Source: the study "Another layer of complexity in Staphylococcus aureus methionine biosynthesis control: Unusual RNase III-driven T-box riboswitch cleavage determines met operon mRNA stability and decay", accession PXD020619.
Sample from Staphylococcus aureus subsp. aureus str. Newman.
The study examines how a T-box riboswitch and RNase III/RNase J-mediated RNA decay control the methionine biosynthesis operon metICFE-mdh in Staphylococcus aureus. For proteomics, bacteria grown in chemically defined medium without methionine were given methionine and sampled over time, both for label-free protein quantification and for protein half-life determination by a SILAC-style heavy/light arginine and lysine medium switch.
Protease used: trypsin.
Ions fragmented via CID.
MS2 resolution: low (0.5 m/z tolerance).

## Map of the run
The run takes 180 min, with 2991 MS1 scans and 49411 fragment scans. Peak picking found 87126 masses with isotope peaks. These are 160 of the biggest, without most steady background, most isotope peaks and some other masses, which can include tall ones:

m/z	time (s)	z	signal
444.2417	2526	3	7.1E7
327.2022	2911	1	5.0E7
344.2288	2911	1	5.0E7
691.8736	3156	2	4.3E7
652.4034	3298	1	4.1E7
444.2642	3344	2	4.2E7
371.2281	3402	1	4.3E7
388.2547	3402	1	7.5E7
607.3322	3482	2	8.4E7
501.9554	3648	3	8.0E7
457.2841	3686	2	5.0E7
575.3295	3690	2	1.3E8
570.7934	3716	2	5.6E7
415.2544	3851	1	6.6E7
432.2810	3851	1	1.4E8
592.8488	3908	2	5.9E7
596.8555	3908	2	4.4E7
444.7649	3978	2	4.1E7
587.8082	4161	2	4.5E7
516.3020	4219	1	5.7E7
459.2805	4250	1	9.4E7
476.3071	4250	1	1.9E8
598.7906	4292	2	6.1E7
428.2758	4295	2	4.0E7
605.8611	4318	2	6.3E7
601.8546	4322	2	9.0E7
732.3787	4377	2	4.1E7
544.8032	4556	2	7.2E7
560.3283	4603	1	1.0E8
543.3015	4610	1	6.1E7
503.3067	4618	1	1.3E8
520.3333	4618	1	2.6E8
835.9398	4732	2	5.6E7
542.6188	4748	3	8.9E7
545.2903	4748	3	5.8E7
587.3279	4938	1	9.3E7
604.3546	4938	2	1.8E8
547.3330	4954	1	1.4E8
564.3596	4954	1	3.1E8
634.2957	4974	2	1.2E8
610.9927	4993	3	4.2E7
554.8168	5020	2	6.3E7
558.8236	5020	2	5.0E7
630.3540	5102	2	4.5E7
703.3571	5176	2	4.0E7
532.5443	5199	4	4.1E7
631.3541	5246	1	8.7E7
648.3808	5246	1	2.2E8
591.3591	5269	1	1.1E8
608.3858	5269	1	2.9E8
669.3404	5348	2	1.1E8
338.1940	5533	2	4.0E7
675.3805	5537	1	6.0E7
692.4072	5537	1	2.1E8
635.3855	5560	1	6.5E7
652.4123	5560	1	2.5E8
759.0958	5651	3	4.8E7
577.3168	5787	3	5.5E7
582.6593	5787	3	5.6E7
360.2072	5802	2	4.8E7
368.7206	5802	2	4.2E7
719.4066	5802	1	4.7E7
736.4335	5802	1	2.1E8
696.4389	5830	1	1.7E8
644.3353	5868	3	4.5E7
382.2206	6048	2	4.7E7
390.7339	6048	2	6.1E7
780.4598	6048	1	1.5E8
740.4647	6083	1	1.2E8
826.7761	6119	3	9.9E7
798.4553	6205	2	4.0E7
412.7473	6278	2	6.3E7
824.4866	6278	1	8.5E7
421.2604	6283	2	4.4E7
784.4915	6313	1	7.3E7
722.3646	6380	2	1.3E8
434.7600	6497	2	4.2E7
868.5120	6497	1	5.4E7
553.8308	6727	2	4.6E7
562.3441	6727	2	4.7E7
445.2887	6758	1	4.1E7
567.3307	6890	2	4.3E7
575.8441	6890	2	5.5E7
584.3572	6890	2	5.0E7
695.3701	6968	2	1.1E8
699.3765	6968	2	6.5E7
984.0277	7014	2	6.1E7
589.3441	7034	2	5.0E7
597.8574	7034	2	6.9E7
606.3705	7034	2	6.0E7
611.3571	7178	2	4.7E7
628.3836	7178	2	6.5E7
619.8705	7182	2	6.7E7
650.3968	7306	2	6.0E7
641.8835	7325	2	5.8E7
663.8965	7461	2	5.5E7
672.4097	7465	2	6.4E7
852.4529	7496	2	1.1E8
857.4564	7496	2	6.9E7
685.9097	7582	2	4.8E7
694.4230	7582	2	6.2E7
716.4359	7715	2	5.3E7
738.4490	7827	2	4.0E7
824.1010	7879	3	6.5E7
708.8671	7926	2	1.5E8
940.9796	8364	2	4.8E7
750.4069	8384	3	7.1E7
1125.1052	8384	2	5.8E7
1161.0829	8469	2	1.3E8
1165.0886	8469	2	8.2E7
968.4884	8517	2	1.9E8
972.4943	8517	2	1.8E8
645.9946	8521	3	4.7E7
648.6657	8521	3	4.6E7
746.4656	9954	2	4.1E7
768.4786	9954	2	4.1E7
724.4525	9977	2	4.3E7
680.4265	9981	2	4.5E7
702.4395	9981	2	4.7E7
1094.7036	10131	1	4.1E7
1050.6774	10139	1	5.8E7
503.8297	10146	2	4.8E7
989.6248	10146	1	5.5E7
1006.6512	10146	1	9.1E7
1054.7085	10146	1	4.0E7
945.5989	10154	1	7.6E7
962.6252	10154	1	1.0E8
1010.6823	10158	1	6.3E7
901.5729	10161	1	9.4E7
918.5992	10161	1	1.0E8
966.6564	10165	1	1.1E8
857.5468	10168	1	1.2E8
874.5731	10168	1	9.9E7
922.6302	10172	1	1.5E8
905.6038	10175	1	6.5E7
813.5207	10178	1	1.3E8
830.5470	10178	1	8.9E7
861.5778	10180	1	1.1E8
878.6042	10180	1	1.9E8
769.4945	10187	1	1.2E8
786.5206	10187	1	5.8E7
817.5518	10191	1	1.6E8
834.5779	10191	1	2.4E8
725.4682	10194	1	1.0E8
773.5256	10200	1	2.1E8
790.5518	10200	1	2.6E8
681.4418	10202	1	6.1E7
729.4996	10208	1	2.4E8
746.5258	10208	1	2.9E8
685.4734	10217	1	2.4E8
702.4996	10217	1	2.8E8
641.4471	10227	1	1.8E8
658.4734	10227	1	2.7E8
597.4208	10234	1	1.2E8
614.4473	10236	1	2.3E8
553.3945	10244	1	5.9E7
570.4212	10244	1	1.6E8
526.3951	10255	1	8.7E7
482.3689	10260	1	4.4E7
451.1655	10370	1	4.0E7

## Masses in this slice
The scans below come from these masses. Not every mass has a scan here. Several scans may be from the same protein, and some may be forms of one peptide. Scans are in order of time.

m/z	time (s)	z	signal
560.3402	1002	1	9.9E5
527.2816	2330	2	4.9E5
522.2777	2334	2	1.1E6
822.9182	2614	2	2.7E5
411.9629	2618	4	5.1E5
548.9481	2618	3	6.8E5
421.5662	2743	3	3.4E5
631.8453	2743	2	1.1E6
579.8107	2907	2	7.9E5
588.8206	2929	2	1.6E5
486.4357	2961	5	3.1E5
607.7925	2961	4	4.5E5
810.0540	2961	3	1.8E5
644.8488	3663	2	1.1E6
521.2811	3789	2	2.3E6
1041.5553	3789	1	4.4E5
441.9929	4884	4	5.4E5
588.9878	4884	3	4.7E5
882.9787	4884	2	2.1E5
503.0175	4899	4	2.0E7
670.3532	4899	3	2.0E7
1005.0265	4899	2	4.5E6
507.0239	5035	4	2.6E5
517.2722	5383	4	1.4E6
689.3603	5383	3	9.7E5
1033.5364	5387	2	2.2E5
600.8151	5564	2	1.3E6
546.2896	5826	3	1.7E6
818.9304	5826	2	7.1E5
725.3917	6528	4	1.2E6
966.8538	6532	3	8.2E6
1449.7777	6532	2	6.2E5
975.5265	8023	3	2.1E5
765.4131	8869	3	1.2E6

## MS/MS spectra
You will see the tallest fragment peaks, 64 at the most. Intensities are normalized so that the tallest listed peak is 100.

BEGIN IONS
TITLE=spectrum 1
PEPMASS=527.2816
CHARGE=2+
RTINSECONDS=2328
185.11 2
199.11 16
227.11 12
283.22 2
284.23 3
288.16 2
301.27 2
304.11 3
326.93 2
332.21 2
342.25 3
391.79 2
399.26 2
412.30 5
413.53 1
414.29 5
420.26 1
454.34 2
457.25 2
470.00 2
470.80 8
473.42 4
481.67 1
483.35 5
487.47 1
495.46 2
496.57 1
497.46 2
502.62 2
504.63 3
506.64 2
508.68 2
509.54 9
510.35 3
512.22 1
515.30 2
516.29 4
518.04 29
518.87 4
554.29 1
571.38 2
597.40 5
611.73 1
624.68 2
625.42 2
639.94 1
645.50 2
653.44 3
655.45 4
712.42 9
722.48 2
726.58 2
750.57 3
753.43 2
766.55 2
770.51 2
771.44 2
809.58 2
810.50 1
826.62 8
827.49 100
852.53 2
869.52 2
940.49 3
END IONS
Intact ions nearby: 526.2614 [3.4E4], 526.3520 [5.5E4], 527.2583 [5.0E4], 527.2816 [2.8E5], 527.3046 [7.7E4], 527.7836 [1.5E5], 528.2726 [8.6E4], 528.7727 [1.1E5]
Possible sequences:
- LIDDNAQVR(+10.01), probability 99%
From: Dihydroorotase (pyrC, P65905)
Explained peaks: y1 (185.11); a2 (199.11); b2 (227.11); y2 (284.23); b3 (342.25); y3 (412.30); y7^2 (414.29); b4 (457.25); y8^2 (470.80); y4 (483.35); parent-18^2 (518.04); y5 (597.40); y6 (712.42); b7-17 (753.43); b7 (770.51); y7 (827.49); b8-17 (852.53); b8 (869.52); y8 (940.49)

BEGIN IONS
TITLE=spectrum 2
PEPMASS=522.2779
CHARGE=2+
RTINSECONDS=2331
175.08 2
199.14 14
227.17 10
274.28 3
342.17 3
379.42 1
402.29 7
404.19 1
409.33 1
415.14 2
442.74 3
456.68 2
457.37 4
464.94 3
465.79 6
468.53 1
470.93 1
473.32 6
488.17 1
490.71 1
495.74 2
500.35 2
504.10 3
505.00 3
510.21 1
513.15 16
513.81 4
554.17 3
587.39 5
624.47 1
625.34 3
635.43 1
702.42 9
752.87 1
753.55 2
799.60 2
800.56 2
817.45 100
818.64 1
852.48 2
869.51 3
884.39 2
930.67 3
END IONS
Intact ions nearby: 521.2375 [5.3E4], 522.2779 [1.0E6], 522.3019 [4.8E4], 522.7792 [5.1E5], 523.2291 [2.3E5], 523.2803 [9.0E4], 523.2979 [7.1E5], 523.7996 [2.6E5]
Against scan 1, the neutral mass is about 10.01 Da lighter. Shared peaks include scan 1's b2, b3, b4 and b8. Shifted by that mass: scan 1's y2 to 274.28, y3 to 402.29, y4 to 473.32, y5 to 587.39, y6 to 702.42.
Possible sequences:
- LIDDNAQVR, probability 99%
From: Dihydroorotase (pyrC, P65905)
Explained peaks: a2 (199.14); b2 (227.17); y2 (274.28); b3 (342.17); y3 (402.29); b4 (457.37); y8^2 (465.79); y4 (473.32); parent-18^2 (513.15); b5-17 (554.17); y5 (587.39); b6-17 (625.34); y6 (702.42); y7 (817.45); y7+i (818.64); b8 (869.51)

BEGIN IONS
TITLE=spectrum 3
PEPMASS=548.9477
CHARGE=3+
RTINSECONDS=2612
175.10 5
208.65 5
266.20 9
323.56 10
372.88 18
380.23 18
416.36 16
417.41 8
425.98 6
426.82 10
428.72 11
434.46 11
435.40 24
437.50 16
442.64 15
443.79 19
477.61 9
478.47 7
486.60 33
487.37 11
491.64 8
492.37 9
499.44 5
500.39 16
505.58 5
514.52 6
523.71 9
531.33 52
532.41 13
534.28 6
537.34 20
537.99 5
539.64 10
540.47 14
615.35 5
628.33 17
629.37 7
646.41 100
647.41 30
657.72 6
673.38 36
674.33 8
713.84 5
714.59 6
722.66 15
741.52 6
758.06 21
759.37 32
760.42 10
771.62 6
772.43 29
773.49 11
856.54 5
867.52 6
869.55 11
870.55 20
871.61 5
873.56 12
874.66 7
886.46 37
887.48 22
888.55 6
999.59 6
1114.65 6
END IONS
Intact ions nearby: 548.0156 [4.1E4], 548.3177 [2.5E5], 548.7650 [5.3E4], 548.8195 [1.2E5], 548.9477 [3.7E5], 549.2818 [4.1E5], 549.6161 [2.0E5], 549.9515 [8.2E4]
Possible sequences:
- SNERGEVNIDDLKR, probability 99%
From: Probable glycine dehydrogenase (decarboxylating) subunit 2 (gcvPB, A6QH79)
Explained peaks: y1 (175.10); y3^2 (208.65); y4^2 (266.20); y6^2 (380.23); y3 (416.36); y7^2 (437.50); b8^2 (443.79); y8^2 (486.60); b9^2 (500.39); y4 (531.33); y4+i (532.41); b11^2 (615.35); y5-18 (628.33); y5 (646.41); y5+i (647.41); b6 (673.38); b6+i (674.33); y12^2 (722.66); y6-18 (741.52); y6 (759.37); y6+i (760.42); b7 (772.43); b7+i (773.49); y7-17 (856.54); y7 (873.56); y7+i (874.66); b8 (886.46); b8+i (887.48); b9 (999.59); b10 (1114.65)

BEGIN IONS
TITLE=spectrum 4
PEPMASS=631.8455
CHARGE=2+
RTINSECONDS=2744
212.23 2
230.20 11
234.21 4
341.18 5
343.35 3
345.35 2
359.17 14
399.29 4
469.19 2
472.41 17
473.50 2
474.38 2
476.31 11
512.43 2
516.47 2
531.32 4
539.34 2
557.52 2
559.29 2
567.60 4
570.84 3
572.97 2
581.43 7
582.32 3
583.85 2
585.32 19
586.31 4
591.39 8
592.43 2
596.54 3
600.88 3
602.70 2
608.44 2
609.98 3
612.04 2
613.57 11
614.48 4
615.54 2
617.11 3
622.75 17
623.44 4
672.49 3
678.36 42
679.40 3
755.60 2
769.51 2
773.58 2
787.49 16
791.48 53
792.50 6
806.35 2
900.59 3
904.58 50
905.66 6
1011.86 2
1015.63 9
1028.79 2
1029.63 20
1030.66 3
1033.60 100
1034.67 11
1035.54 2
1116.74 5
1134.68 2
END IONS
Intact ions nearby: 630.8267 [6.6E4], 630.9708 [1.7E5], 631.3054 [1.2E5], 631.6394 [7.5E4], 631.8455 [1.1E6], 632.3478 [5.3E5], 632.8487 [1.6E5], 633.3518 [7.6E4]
Possible sequences:
- TKEIISDIESK, probability 99%
From: Uncharacterized protein (NWMN_1861, A0A0H3K9B0)
Explained peaks: b2-18 (212.23); b2 (230.20); y2 (234.21); b3-18 (341.18); b3 (359.17); b4 (472.41); b4+i (473.50); y4 (476.31); a5 (557.52); y10^2 (581.43); b5 (585.32); b5+i (586.31); y5 (591.39); y5+i (592.43); parent-18^2 (622.75); b6 (672.49); y6 (678.36); y6+i (679.40); b7-18 (769.51); b7 (787.49); y7 (791.48); y7+i (792.50); b8 (900.59); y8 (904.58); y8+i (905.66); y9-18 (1015.63); b9 (1029.63); b9+i (1030.66); y9 (1033.60); y9+i (1034.67); b10 (1116.74)

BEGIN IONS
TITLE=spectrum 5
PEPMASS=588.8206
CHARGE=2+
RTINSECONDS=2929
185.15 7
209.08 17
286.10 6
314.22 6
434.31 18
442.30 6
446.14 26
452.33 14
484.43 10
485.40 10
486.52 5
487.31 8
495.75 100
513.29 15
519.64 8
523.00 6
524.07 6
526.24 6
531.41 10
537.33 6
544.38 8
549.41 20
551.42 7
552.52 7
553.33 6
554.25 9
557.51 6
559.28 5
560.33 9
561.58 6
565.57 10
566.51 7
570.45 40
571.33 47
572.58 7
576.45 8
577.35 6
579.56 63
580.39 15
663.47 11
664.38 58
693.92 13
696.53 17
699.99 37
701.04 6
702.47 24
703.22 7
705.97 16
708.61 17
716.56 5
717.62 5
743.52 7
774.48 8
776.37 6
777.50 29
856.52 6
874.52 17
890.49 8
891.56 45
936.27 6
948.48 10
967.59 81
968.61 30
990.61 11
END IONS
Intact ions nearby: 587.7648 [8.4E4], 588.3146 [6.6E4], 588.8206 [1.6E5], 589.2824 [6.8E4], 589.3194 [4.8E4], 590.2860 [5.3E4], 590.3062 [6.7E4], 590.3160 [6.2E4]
Possible sequences:
- GEVNIDDLK(+8.01)R(+10.01), probability 99%
From: Probable glycine dehydrogenase (decarboxylating) subunit 2 (gcvPB, A6QH79)
Explained peaks: y1 (185.15); b3 (286.10); y3 (434.31); y8^2 (495.75); b5 (513.29); y4-18 (531.41); y4 (549.41); y9^2 (560.33); parent-18^2 (579.56); y5 (664.38); y6 (777.50); b8 (856.52); y7-17 (874.52); y7 (891.56); y8 (990.61)

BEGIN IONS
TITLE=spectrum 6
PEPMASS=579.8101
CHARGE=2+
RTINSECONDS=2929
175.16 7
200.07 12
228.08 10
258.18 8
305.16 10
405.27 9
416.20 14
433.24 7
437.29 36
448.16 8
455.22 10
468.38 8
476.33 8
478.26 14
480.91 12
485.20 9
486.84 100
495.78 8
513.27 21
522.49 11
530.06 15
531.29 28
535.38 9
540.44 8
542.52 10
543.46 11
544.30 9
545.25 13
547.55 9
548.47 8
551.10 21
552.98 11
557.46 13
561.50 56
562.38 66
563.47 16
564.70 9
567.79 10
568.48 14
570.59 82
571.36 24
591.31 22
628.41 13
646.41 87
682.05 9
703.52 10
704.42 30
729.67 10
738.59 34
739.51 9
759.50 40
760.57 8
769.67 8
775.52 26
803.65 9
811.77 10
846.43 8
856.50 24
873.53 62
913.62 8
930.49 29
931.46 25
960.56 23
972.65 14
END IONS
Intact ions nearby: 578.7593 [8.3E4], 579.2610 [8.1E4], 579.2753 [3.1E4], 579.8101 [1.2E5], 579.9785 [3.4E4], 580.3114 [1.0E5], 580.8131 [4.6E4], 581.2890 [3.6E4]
Relative to scan 3, this peptide measures about 486.22 Da lighter. Shared peaks include that scan's y1, y3, y4, y5, y6, y7, y7^2 and y8^2. Moved by the same mass: that scan's b9 to 513.27 (b5 here).
Possible sequences:
- GEVNIDDLKR, probability 99%
From: Probable glycine dehydrogenase (decarboxylating) subunit 2 (gcvPB, A6QH79)
Explained peaks: y1 (175.16); a3 (258.18); y3 (416.20); y7^2 (437.29); y8^2 (486.84); b5 (513.27); y4 (531.29); parent-18^2 (570.59); b6 or y5-18 (628.41); y5 (646.41); y6 (759.50); y6+i (760.57); b8 or y7-17 (856.50); y7 (873.53); y8 (972.65)

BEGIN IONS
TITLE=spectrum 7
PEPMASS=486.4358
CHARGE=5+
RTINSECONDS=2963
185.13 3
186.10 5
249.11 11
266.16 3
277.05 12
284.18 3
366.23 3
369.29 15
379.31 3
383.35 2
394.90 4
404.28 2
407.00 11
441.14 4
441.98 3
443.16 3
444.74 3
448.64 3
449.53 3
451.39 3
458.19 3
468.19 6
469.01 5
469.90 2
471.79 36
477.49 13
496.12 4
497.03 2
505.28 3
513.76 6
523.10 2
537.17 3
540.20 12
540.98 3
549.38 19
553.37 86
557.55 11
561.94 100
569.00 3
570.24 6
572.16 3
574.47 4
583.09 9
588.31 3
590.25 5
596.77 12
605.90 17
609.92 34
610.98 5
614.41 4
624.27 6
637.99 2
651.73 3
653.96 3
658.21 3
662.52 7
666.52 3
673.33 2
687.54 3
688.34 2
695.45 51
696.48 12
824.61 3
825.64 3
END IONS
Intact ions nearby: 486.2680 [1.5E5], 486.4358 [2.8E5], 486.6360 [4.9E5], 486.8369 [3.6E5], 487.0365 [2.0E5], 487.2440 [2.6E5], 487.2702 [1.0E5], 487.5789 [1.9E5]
Possible sequences:
- AIVAHC(+57.02)EDNSLIYGGAMHEGKR, probability 99%
From: Dihydroorotase (pyrC, P65905)
Explained peaks: b2 (185.13); b3 (284.18); y11^3 (407.00); y9^2 (471.79); b10^2 (549.38); y10^2 (553.37); b11-18^2 (596.77); b11^2 (605.90); y11^2 (609.92)

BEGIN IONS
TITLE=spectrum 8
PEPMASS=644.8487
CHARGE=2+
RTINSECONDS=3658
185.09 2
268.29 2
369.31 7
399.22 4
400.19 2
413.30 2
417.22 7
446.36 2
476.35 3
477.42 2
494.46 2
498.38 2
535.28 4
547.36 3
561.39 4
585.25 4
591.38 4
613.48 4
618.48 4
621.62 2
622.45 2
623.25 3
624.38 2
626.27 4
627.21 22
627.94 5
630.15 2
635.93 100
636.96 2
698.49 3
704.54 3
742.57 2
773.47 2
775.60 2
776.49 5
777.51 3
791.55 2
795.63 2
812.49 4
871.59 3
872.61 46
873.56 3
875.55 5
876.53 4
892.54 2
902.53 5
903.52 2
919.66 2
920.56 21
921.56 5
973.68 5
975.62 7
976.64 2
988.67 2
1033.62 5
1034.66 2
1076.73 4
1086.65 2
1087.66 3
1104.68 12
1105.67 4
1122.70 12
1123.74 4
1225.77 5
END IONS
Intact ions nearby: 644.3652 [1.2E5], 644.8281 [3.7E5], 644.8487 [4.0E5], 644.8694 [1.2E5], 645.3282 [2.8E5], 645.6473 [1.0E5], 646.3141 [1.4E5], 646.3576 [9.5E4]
Possible sequences: unassigned

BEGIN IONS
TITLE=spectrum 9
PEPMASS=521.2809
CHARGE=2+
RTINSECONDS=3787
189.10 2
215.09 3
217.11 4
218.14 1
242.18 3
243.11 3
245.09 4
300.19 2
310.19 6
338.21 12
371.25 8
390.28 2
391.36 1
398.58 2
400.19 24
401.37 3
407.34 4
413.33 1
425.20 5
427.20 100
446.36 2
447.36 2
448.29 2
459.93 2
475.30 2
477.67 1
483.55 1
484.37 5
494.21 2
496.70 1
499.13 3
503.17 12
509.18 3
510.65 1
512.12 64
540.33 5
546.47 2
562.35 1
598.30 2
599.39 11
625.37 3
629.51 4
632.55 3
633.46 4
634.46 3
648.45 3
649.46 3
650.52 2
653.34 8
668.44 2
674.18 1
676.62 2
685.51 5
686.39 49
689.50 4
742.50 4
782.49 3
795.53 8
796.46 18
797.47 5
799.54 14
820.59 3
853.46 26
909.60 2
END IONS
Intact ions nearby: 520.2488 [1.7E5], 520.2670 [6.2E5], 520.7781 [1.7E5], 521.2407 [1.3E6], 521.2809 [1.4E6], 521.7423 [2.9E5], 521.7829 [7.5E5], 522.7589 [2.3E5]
Possible sequences:
- EIISDIESK(+8.01), probability 99%
From: Uncharacterized protein (NWMN_1861, A0A0H3K9B0)
Explained peaks: y2 (242.18); b3-18 (338.21); y3 (371.25); y7^2 (400.19); y4 (484.37); parent-18^2 (512.12); b5-18 (540.33); y5 (599.39); b6-18 (653.34); y6 (686.39); y7 (799.54)

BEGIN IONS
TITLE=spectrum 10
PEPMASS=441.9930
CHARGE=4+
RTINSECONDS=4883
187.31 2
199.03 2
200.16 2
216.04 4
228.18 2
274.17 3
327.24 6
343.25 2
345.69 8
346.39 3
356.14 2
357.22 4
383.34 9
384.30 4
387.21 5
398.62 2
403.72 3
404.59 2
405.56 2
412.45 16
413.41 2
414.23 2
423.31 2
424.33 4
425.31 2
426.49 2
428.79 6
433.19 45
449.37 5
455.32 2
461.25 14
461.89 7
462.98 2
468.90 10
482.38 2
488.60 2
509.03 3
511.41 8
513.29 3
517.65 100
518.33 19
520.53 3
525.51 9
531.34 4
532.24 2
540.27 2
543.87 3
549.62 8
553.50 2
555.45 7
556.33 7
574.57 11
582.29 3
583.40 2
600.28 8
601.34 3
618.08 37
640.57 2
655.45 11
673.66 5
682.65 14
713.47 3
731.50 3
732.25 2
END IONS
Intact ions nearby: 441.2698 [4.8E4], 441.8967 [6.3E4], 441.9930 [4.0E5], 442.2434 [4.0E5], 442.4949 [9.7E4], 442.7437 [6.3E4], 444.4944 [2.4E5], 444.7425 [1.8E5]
Possible sequences:
- TNSVESLLDDKFIRK, probability 99%
From: Probable glycine dehydrogenase (decarboxylating) subunit 2 (gcvPB, A6QH79)
Explained peaks: b2 (216.04); y8^3 (345.69); y9^3 (383.34); y10^3 (412.45); y7^2 (461.25); y8^2 or y13^3 (517.65); b5 (531.34); b5+i (532.24); y9^2 (574.57); b6-18 (600.28); y10^2 (618.08); y11^2 (682.65); b7 (731.50)

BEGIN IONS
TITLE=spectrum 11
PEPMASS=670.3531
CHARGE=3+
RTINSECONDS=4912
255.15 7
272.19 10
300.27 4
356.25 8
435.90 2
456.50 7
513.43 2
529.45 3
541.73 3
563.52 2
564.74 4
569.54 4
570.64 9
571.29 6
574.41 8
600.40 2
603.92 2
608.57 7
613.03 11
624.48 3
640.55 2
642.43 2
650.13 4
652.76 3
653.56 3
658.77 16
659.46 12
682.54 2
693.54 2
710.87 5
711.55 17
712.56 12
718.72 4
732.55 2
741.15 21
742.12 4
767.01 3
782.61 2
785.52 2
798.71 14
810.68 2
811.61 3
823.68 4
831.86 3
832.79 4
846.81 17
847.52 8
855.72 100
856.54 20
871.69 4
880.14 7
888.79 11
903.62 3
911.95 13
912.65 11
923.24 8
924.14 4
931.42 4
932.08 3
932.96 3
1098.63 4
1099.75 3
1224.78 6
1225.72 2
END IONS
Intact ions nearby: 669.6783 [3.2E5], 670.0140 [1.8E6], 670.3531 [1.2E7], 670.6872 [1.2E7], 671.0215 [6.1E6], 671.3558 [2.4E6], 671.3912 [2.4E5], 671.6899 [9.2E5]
Possible sequences:
- WLNDGAKPTDTVHNILSK, probability 99%
From: Small ribosomal subunit protein bS16 (rpsP, A6QGD8)
Explained peaks: a2 (272.19); b2 (300.27); b4 (529.45); y5 (574.41); b11^2 (600.40); y11^2 (613.03); b12^2 (650.13); y6-18 (693.54); y6 (711.55); y14^2 (741.15); b7 (785.52); y15^2 (798.71); y7 (810.68); y16-18^2 (846.81); y16^2 (855.72); b16^2 (888.79); y17^2 (911.95); b17^2 (932.08); b10 (1098.63); b10+i (1099.75); y11 (1224.78); y11+i (1225.72)

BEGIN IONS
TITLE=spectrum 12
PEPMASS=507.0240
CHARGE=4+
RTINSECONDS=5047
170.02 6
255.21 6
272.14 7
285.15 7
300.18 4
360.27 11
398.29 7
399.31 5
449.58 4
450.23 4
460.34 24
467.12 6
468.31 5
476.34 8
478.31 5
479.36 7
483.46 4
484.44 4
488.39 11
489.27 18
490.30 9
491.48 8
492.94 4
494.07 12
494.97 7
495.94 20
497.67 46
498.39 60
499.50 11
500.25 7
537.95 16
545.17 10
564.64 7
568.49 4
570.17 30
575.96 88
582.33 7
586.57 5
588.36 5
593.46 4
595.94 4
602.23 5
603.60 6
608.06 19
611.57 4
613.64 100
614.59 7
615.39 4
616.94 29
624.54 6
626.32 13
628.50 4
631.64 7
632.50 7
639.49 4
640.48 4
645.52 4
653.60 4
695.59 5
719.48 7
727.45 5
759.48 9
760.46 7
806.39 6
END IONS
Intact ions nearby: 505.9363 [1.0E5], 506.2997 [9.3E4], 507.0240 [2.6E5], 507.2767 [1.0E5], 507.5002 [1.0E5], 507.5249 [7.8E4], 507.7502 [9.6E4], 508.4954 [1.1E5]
Possible sequences:
- WLNDGAK(+8.01)PTDTVHNILSK(+8.01), probability 99%
From: Small ribosomal subunit protein bS16 (rpsP, A6QGD8)
Explained peaks: a2 (272.14); b2 (300.18); y6^2 (360.27); y8^2 (460.34); b10-18^2 or b10-17^2 (545.17); y16^3 (575.96); y5 (582.33); y17^3 (613.64); y11^2 (616.94); y6 (719.48)

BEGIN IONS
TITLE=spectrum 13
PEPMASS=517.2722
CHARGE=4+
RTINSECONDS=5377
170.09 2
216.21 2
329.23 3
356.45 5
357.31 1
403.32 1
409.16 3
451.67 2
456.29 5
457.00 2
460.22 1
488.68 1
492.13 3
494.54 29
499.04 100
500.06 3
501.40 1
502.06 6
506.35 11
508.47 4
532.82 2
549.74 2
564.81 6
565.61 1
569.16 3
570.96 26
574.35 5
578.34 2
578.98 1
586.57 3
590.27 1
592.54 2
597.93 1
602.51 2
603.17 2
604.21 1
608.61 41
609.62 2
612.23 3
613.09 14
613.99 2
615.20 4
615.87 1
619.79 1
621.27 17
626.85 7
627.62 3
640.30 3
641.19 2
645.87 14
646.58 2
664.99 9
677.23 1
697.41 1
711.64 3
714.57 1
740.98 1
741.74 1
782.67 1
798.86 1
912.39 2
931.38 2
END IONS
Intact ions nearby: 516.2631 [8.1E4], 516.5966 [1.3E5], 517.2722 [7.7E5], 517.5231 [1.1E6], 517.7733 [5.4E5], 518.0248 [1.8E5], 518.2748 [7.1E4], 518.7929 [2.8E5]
Relative to scan 11, this peptide measures about 57.02 Da heavier. The peaks in common include that scan's y6 and y11^2. Shifted by that mass: that scan's b4 to 586.57.
Possible sequences:
- (+57.02)-WLNDGAKPTDTVHNILSK, probability 85%
- anything else, probability 15%
From: Small ribosomal subunit protein bS16 (rpsP, A6QGD8)
Explained peaks: y6^2 (356.45); y14^3 (494.54); y16^3 (570.96); b4 (586.57); y17^3 (608.61); y11^2 (613.09); y6 (711.64)

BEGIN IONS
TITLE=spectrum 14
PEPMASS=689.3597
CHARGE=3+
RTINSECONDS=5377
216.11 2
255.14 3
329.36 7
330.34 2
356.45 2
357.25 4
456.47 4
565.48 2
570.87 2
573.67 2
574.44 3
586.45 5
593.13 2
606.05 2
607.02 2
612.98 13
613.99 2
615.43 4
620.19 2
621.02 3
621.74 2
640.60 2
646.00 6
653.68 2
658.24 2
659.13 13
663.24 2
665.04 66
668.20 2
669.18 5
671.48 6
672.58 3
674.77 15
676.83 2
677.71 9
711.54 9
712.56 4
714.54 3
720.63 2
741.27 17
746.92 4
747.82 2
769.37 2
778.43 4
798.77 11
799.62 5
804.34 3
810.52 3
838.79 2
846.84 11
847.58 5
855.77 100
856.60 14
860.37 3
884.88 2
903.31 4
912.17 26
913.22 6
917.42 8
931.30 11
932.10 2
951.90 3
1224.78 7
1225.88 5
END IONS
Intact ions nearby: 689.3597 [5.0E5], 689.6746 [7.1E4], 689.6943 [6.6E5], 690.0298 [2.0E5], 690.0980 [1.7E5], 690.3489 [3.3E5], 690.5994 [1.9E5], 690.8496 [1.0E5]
The same neutral mass as scan 13, in a different charge state and at about the same time. Recurring here: that scan's b4, y6 and y11^2.
Possible sequences:
- (+57.02)-WLNDGAKPTDTVHNILSK, probability 85%
- anything else, probability 15%
From: Small ribosomal subunit protein bS16 (rpsP, A6QGD8)
Explained peaks: b2 (357.25); y5 (574.44); b4 (586.45); y11^2 (612.98); y6 (711.54); b6 (714.54); y14^2 (741.27); b13^2 (746.92); y15^2 (798.77); y7 (810.52); y16-18^2 or y16-17^2 (846.84); y16^2 (855.77); y17^2 (912.17); y11 (1224.78); y11+i (1225.88)

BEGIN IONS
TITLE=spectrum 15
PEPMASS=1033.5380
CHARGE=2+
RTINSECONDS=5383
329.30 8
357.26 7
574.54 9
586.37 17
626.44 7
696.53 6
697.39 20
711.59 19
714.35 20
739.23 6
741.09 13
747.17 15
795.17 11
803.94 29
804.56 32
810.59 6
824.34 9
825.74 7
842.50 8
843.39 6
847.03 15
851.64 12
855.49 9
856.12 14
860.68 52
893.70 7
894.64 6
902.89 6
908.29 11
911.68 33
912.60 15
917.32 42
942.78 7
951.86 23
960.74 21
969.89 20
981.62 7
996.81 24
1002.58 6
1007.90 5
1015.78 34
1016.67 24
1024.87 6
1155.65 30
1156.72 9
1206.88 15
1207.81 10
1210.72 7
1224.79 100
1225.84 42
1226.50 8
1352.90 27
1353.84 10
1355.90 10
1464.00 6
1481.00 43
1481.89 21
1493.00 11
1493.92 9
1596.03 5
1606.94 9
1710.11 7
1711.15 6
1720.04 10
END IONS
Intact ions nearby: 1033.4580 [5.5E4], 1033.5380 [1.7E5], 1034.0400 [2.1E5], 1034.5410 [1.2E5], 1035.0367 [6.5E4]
Same neutral mass as scan 14, at another charge and at about the same time. Recurring here: scan 14's b6, b13^2, y5, y6, y7, y11, y14^2 and y16^2.
Possible sequences:
- (+57.02)-WLNDGAKPTDTVHNILSK, probability 70%
- anything else, probability 30%
From: Small ribosomal subunit protein bS16 (rpsP, A6QGD8), if the peptide is right
Explained peaks: a2 or y3-18 (329.30); b2 (357.26); y5 (574.54); b4 (586.37); b5-17 (626.44); b6-18 (696.53); b6-17 (697.39); y6 (711.59); b6 (714.35); y14^2 (741.09); b13^2 (747.17); y7 (810.59); b7 (842.50); y16^2 (855.49); b15^2 (860.68); y8-18 (893.70); y8 (911.68); y8+i (912.60); b16^2 (917.32); b17^2 (960.74); parent-18^2 (1024.87); b10 (1155.65); b10+i (1156.72); y11 (1224.79); y11+i (1225.84); y12 (1352.90); y12+i (1353.84); b12 (1355.90); y14-17 (1464.00); y14 (1481.00); y14+i (1481.89); y15 (1596.03); b14 (1606.94); y16 (1710.11); y16+i (1711.15); b15 (1720.04)

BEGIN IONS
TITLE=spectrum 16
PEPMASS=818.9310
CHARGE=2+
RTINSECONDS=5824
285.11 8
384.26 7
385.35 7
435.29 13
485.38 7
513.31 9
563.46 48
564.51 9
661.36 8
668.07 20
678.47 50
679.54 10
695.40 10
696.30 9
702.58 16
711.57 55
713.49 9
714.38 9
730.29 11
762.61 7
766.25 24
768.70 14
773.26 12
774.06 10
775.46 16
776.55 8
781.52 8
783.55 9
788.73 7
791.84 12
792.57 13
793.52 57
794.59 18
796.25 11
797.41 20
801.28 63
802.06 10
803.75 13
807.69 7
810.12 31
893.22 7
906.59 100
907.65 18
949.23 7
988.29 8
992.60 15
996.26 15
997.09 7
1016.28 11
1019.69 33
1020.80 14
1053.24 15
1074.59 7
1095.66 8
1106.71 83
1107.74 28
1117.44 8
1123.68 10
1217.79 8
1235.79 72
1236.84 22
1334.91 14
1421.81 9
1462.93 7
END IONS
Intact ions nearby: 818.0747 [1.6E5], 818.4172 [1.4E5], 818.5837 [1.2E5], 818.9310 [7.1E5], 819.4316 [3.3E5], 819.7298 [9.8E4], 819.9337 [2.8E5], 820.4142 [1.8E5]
Possible sequences:
- TNSVESLLDDKFIR, probability 99%
From: Probable glycine dehydrogenase (decarboxylating) subunit 2 (gcvPB, A6QH79)
Explained peaks: b3-18 (285.11); b4-18 (384.26); y3 (435.29); b5-18 (513.31); y4 (563.46); y4+i (564.51); y5-17 (661.36); y11^2 (668.07); y5 (678.47); y5+i (679.54); y12-18^2 (702.58); y12^2 (711.57); b7-18 (713.49); b7-17 (714.38); y13^2 (768.70); y6-18 (775.46); y6 (793.52); y6+i (794.59); parent-18^2 (810.12); y7 (906.59); y7+i (907.65); y8 (1019.69); y8+i (1020.80); b10 (1074.59); y9 (1106.71); y9+i (1107.74); y10-18 (1217.79); y10 (1235.79); y10+i (1236.84); y11 (1334.91); y12 (1421.81); b13 (1462.93)

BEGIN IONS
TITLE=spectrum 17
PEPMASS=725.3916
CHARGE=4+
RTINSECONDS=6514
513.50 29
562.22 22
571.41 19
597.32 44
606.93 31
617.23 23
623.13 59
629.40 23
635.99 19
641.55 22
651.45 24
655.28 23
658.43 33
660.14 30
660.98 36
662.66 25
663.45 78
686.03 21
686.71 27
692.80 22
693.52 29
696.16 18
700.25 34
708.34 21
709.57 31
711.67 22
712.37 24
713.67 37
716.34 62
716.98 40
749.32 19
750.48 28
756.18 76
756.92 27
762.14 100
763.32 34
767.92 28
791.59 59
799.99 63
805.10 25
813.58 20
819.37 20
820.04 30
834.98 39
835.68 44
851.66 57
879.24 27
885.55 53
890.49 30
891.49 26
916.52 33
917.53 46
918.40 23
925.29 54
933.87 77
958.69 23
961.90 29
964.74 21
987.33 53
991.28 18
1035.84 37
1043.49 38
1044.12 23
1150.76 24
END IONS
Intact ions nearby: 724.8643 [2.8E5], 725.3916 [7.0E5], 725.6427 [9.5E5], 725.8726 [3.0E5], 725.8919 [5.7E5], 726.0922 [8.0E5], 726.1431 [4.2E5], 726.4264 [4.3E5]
Possible sequences:
- IIEQIGTYNPTSANAPEIKVDEALALK, probability 90%
From: Small ribosomal subunit protein bS16 (rpsP, A6QGD8)
Explained peaks: b5 (597.32); y18^3 (623.13); b13-18^2 (686.03); y21^3 (749.32); y14^2 (756.18); y15^2 (791.59); y16^2 (834.98); y17^2 (885.55); y18^2 (933.87); y19^2 (991.28)

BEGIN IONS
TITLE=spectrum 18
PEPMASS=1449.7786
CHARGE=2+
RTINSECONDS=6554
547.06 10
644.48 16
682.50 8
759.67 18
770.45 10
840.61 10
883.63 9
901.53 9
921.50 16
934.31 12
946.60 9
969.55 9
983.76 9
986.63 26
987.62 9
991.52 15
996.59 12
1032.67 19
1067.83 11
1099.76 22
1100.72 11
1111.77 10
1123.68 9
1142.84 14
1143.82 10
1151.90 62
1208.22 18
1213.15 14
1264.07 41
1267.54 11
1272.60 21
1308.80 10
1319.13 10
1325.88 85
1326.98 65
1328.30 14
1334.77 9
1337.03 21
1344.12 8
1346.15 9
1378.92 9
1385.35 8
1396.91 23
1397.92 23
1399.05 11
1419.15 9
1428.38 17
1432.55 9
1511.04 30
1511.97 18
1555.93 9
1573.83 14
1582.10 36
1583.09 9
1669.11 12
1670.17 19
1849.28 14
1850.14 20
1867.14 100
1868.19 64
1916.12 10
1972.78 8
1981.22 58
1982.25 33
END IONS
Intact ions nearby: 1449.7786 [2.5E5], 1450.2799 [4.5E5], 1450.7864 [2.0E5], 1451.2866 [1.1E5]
Possible sequences:
- IIEQIGTYNPTSANAPEIKVDEALALK, probability 99%
From: Small ribosomal subunit protein bS16 (rpsP, A6QGD8)
Explained peaks: y6 (644.48); y7 (759.67); y8-18 (840.61); b8-17 (901.53); y18^2 (934.31); y9 (986.63); y9+i (987.62); b9 (1032.67); y10 (1099.76); y10+i (1100.72); b10-18 (1111.77); y22-18^2 (1142.84); y22^2 (1151.90); y23^2 (1208.22); y12-17 (1308.80); y12 (1325.88); y12+i (1326.98); y25^2 (1337.03); y13-18 (1378.92); y13 (1396.91); y13+i (1397.92); y14 (1511.04); y14+i (1511.97); b15-18 (1555.93); b15 (1573.83); y15 (1582.10); y15+i (1583.09); y16 (1669.11); y18-17 (1850.14); y18 (1867.14); y18+i (1868.19); y19 (1981.22); y19+i (1982.25)

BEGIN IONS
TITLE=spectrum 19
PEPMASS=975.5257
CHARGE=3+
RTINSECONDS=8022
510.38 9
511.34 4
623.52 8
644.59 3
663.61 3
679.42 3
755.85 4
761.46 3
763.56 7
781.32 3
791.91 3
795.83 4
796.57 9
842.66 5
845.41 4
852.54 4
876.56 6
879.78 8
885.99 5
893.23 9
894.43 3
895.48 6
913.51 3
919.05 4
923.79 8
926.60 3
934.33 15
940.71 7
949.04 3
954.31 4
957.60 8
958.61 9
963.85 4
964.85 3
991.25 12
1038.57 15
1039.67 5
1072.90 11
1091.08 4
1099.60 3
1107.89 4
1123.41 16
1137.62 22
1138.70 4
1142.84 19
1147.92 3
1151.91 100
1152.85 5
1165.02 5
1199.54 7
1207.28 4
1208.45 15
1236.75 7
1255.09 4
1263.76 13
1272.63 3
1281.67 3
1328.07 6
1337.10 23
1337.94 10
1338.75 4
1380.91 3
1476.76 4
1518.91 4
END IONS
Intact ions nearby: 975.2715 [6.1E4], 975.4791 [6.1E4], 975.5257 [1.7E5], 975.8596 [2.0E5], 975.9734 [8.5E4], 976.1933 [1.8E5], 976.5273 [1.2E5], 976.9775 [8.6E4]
Compared with scan 18, this peptide measures about 26.01 Da heavier. Shared peaks include that scan's y6, y10, y18^2, y22^2, y23^2 and y25^2.
Possible sequences:
- (+26.02)-IIEQIGTYNPTSANAPEIKVDEALALK, probability 85%
- anything else, probability 15%
From: Small ribosomal subunit protein bS16 (rpsP, A6QGD8)
Explained peaks: b4 (510.38); b4+i (511.34); b5 (623.52); y6 (644.59); b7 (781.32); b17^2 (913.51); y18^2 (934.33); y19^2 (991.25); y20^2 (1072.90); y10 (1099.60); y21^2 (1123.41); b10-18 (1137.62); b10-18+i (1138.70); y22-18^2 (1142.84); y22^2 (1151.91); y23^2 (1208.45); y25^2 (1337.10)

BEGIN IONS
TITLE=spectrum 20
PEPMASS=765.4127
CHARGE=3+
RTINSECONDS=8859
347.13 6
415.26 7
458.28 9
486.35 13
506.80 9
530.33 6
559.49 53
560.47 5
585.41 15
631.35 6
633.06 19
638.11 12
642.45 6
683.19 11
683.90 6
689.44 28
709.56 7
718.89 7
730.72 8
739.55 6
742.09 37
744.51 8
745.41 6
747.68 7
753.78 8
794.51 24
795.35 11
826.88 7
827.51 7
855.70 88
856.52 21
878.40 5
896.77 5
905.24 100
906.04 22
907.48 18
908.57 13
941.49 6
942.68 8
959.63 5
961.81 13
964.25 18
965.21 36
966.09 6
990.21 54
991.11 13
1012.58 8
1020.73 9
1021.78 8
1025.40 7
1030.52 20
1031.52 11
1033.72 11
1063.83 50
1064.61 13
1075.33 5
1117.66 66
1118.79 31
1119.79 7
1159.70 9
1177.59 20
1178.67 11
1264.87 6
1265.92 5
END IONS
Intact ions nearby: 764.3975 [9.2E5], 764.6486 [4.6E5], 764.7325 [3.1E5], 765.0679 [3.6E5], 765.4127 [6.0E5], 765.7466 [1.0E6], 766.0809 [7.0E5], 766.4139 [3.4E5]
Possible sequences:
- APFGIVGSETAFPLLYTHFVK, probability 99%
From: Dihydroorotase (pyrC, P65905)
Explained peaks: a5 (458.28); b5 (486.35); b11-18^2 (506.80); y4 (530.33); y9^2 (559.49); b6 (585.41); y5 (631.35); y10^2 (633.06); b13^2 (638.11); b7 (642.45); y12^2 (718.89); y20^3 or b15-18^2 (742.09); y6 (794.51); y6+i (795.35); y14^2 (826.88); y15^2 (855.70); y16^2 (905.24); y7 (907.48); y7+i (908.57); b10-18 (941.49); b18-18^2 (942.68); b10 (959.63); y17^2 (961.81); y18^2 (990.21); b11-18 (1012.58); y8 (1020.73); y8+i (1021.78); b11 (1030.52); b11+i (1031.52); y19^2 (1063.83); y9 (1117.66); y9+i (1118.79); b12 (1177.59); b12+i (1178.67); y10 (1264.87); y10+i (1265.92)

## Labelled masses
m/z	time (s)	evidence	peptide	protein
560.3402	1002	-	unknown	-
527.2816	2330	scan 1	LIDDNAQVR(+10.01)	pyrC
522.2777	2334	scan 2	LIDDNAQVR	pyrC
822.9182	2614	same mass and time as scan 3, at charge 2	SNERGEVNIDDLKR	gcvPB
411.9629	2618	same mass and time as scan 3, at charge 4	SNERGEVNIDDLKR	gcvPB
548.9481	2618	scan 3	SNERGEVNIDDLKR	gcvPB
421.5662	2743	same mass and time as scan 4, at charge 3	TKEIISDIESK	Uncharacterized protein (A0A0H3K9B0)
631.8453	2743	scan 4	TKEIISDIESK	Uncharacterized protein (A0A0H3K9B0)
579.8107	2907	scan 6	GEVNIDDLKR	gcvPB
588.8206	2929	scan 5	GEVNIDDLK(+8.01)R(+10.01)	gcvPB
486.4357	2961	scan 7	AIVAHC(+57.02)EDNSLIYGGAMHEGKR	pyrC
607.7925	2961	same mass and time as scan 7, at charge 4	AIVAHC(+57.02)EDNSLIYGGAMHEGKR	pyrC
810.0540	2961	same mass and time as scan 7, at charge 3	AIVAHC(+57.02)EDNSLIYGGAMHEGKR	pyrC
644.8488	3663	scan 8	unknown	-
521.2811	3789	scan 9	EIISDIESK(+8.01)	Uncharacterized protein (A0A0H3K9B0)
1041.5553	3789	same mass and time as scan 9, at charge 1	EIISDIESK(+8.01)	Uncharacterized protein (A0A0H3K9B0)
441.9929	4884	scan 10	TNSVESLLDDKFIRK	gcvPB
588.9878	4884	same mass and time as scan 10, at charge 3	TNSVESLLDDKFIRK	gcvPB
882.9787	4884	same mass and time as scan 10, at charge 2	TNSVESLLDDKFIRK	gcvPB
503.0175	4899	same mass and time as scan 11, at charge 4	WLNDGAKPTDTVHNILSK	rpsP
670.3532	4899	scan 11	WLNDGAKPTDTVHNILSK	rpsP
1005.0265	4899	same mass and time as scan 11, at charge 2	WLNDGAKPTDTVHNILSK	rpsP
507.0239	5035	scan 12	WLNDGAK(+8.01)PTDTVHNILSK(+8.01)	rpsP
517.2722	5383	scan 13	(+57.02)-WLNDGAKPTDTVHNILSK	rpsP
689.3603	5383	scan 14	(+57.02)-WLNDGAKPTDTVHNILSK	rpsP
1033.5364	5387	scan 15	(+57.02)-WLNDGAKPTDTVHNILSK (uncertain)	rpsP, if the peptide is right
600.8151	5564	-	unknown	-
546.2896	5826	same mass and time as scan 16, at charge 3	TNSVESLLDDKFIR	gcvPB
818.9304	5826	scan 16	TNSVESLLDDKFIR	gcvPB
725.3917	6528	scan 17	IIEQIGTYNPTSANAPEIKVDEALALK	rpsP
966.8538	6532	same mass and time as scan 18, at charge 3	IIEQIGTYNPTSANAPEIKVDEALALK	rpsP
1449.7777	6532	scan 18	IIEQIGTYNPTSANAPEIKVDEALALK	rpsP
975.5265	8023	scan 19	(+26.02)-IIEQIGTYNPTSANAPEIKVDEALALK	rpsP
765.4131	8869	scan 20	APFGIVGSETAFPLLYTHFVK	pyrC

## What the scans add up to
- Scans 1, 2, 7 and 20: 3 peptides of Dihydroorotase (pyrC, P65905). These scans cover residues 109-117, 173-194 and 319-339 of its 424 residues.
- Scans 3, 5, 6, 10 and 16: 4 peptides of Probable glycine dehydrogenase (decarboxylating) subunit 2 (gcvPB, A6QH79). These scans cover residues 29-43 and 192-205 of its 490 residues.
- Scans 4 and 9: 2 peptides of Uncharacterized protein (NWMN_1861, A0A0H3K9B0). These scans cover residues 45-55 of its 57 residues.
- Scans 11, 12, 13, 14, 17, 18 and 19: 2 peptides of Small ribosomal subunit protein bS16 (rpsP, A6QGD8). These scans cover residues 33-77 of its 91 residues. Scan 15 may belong here too.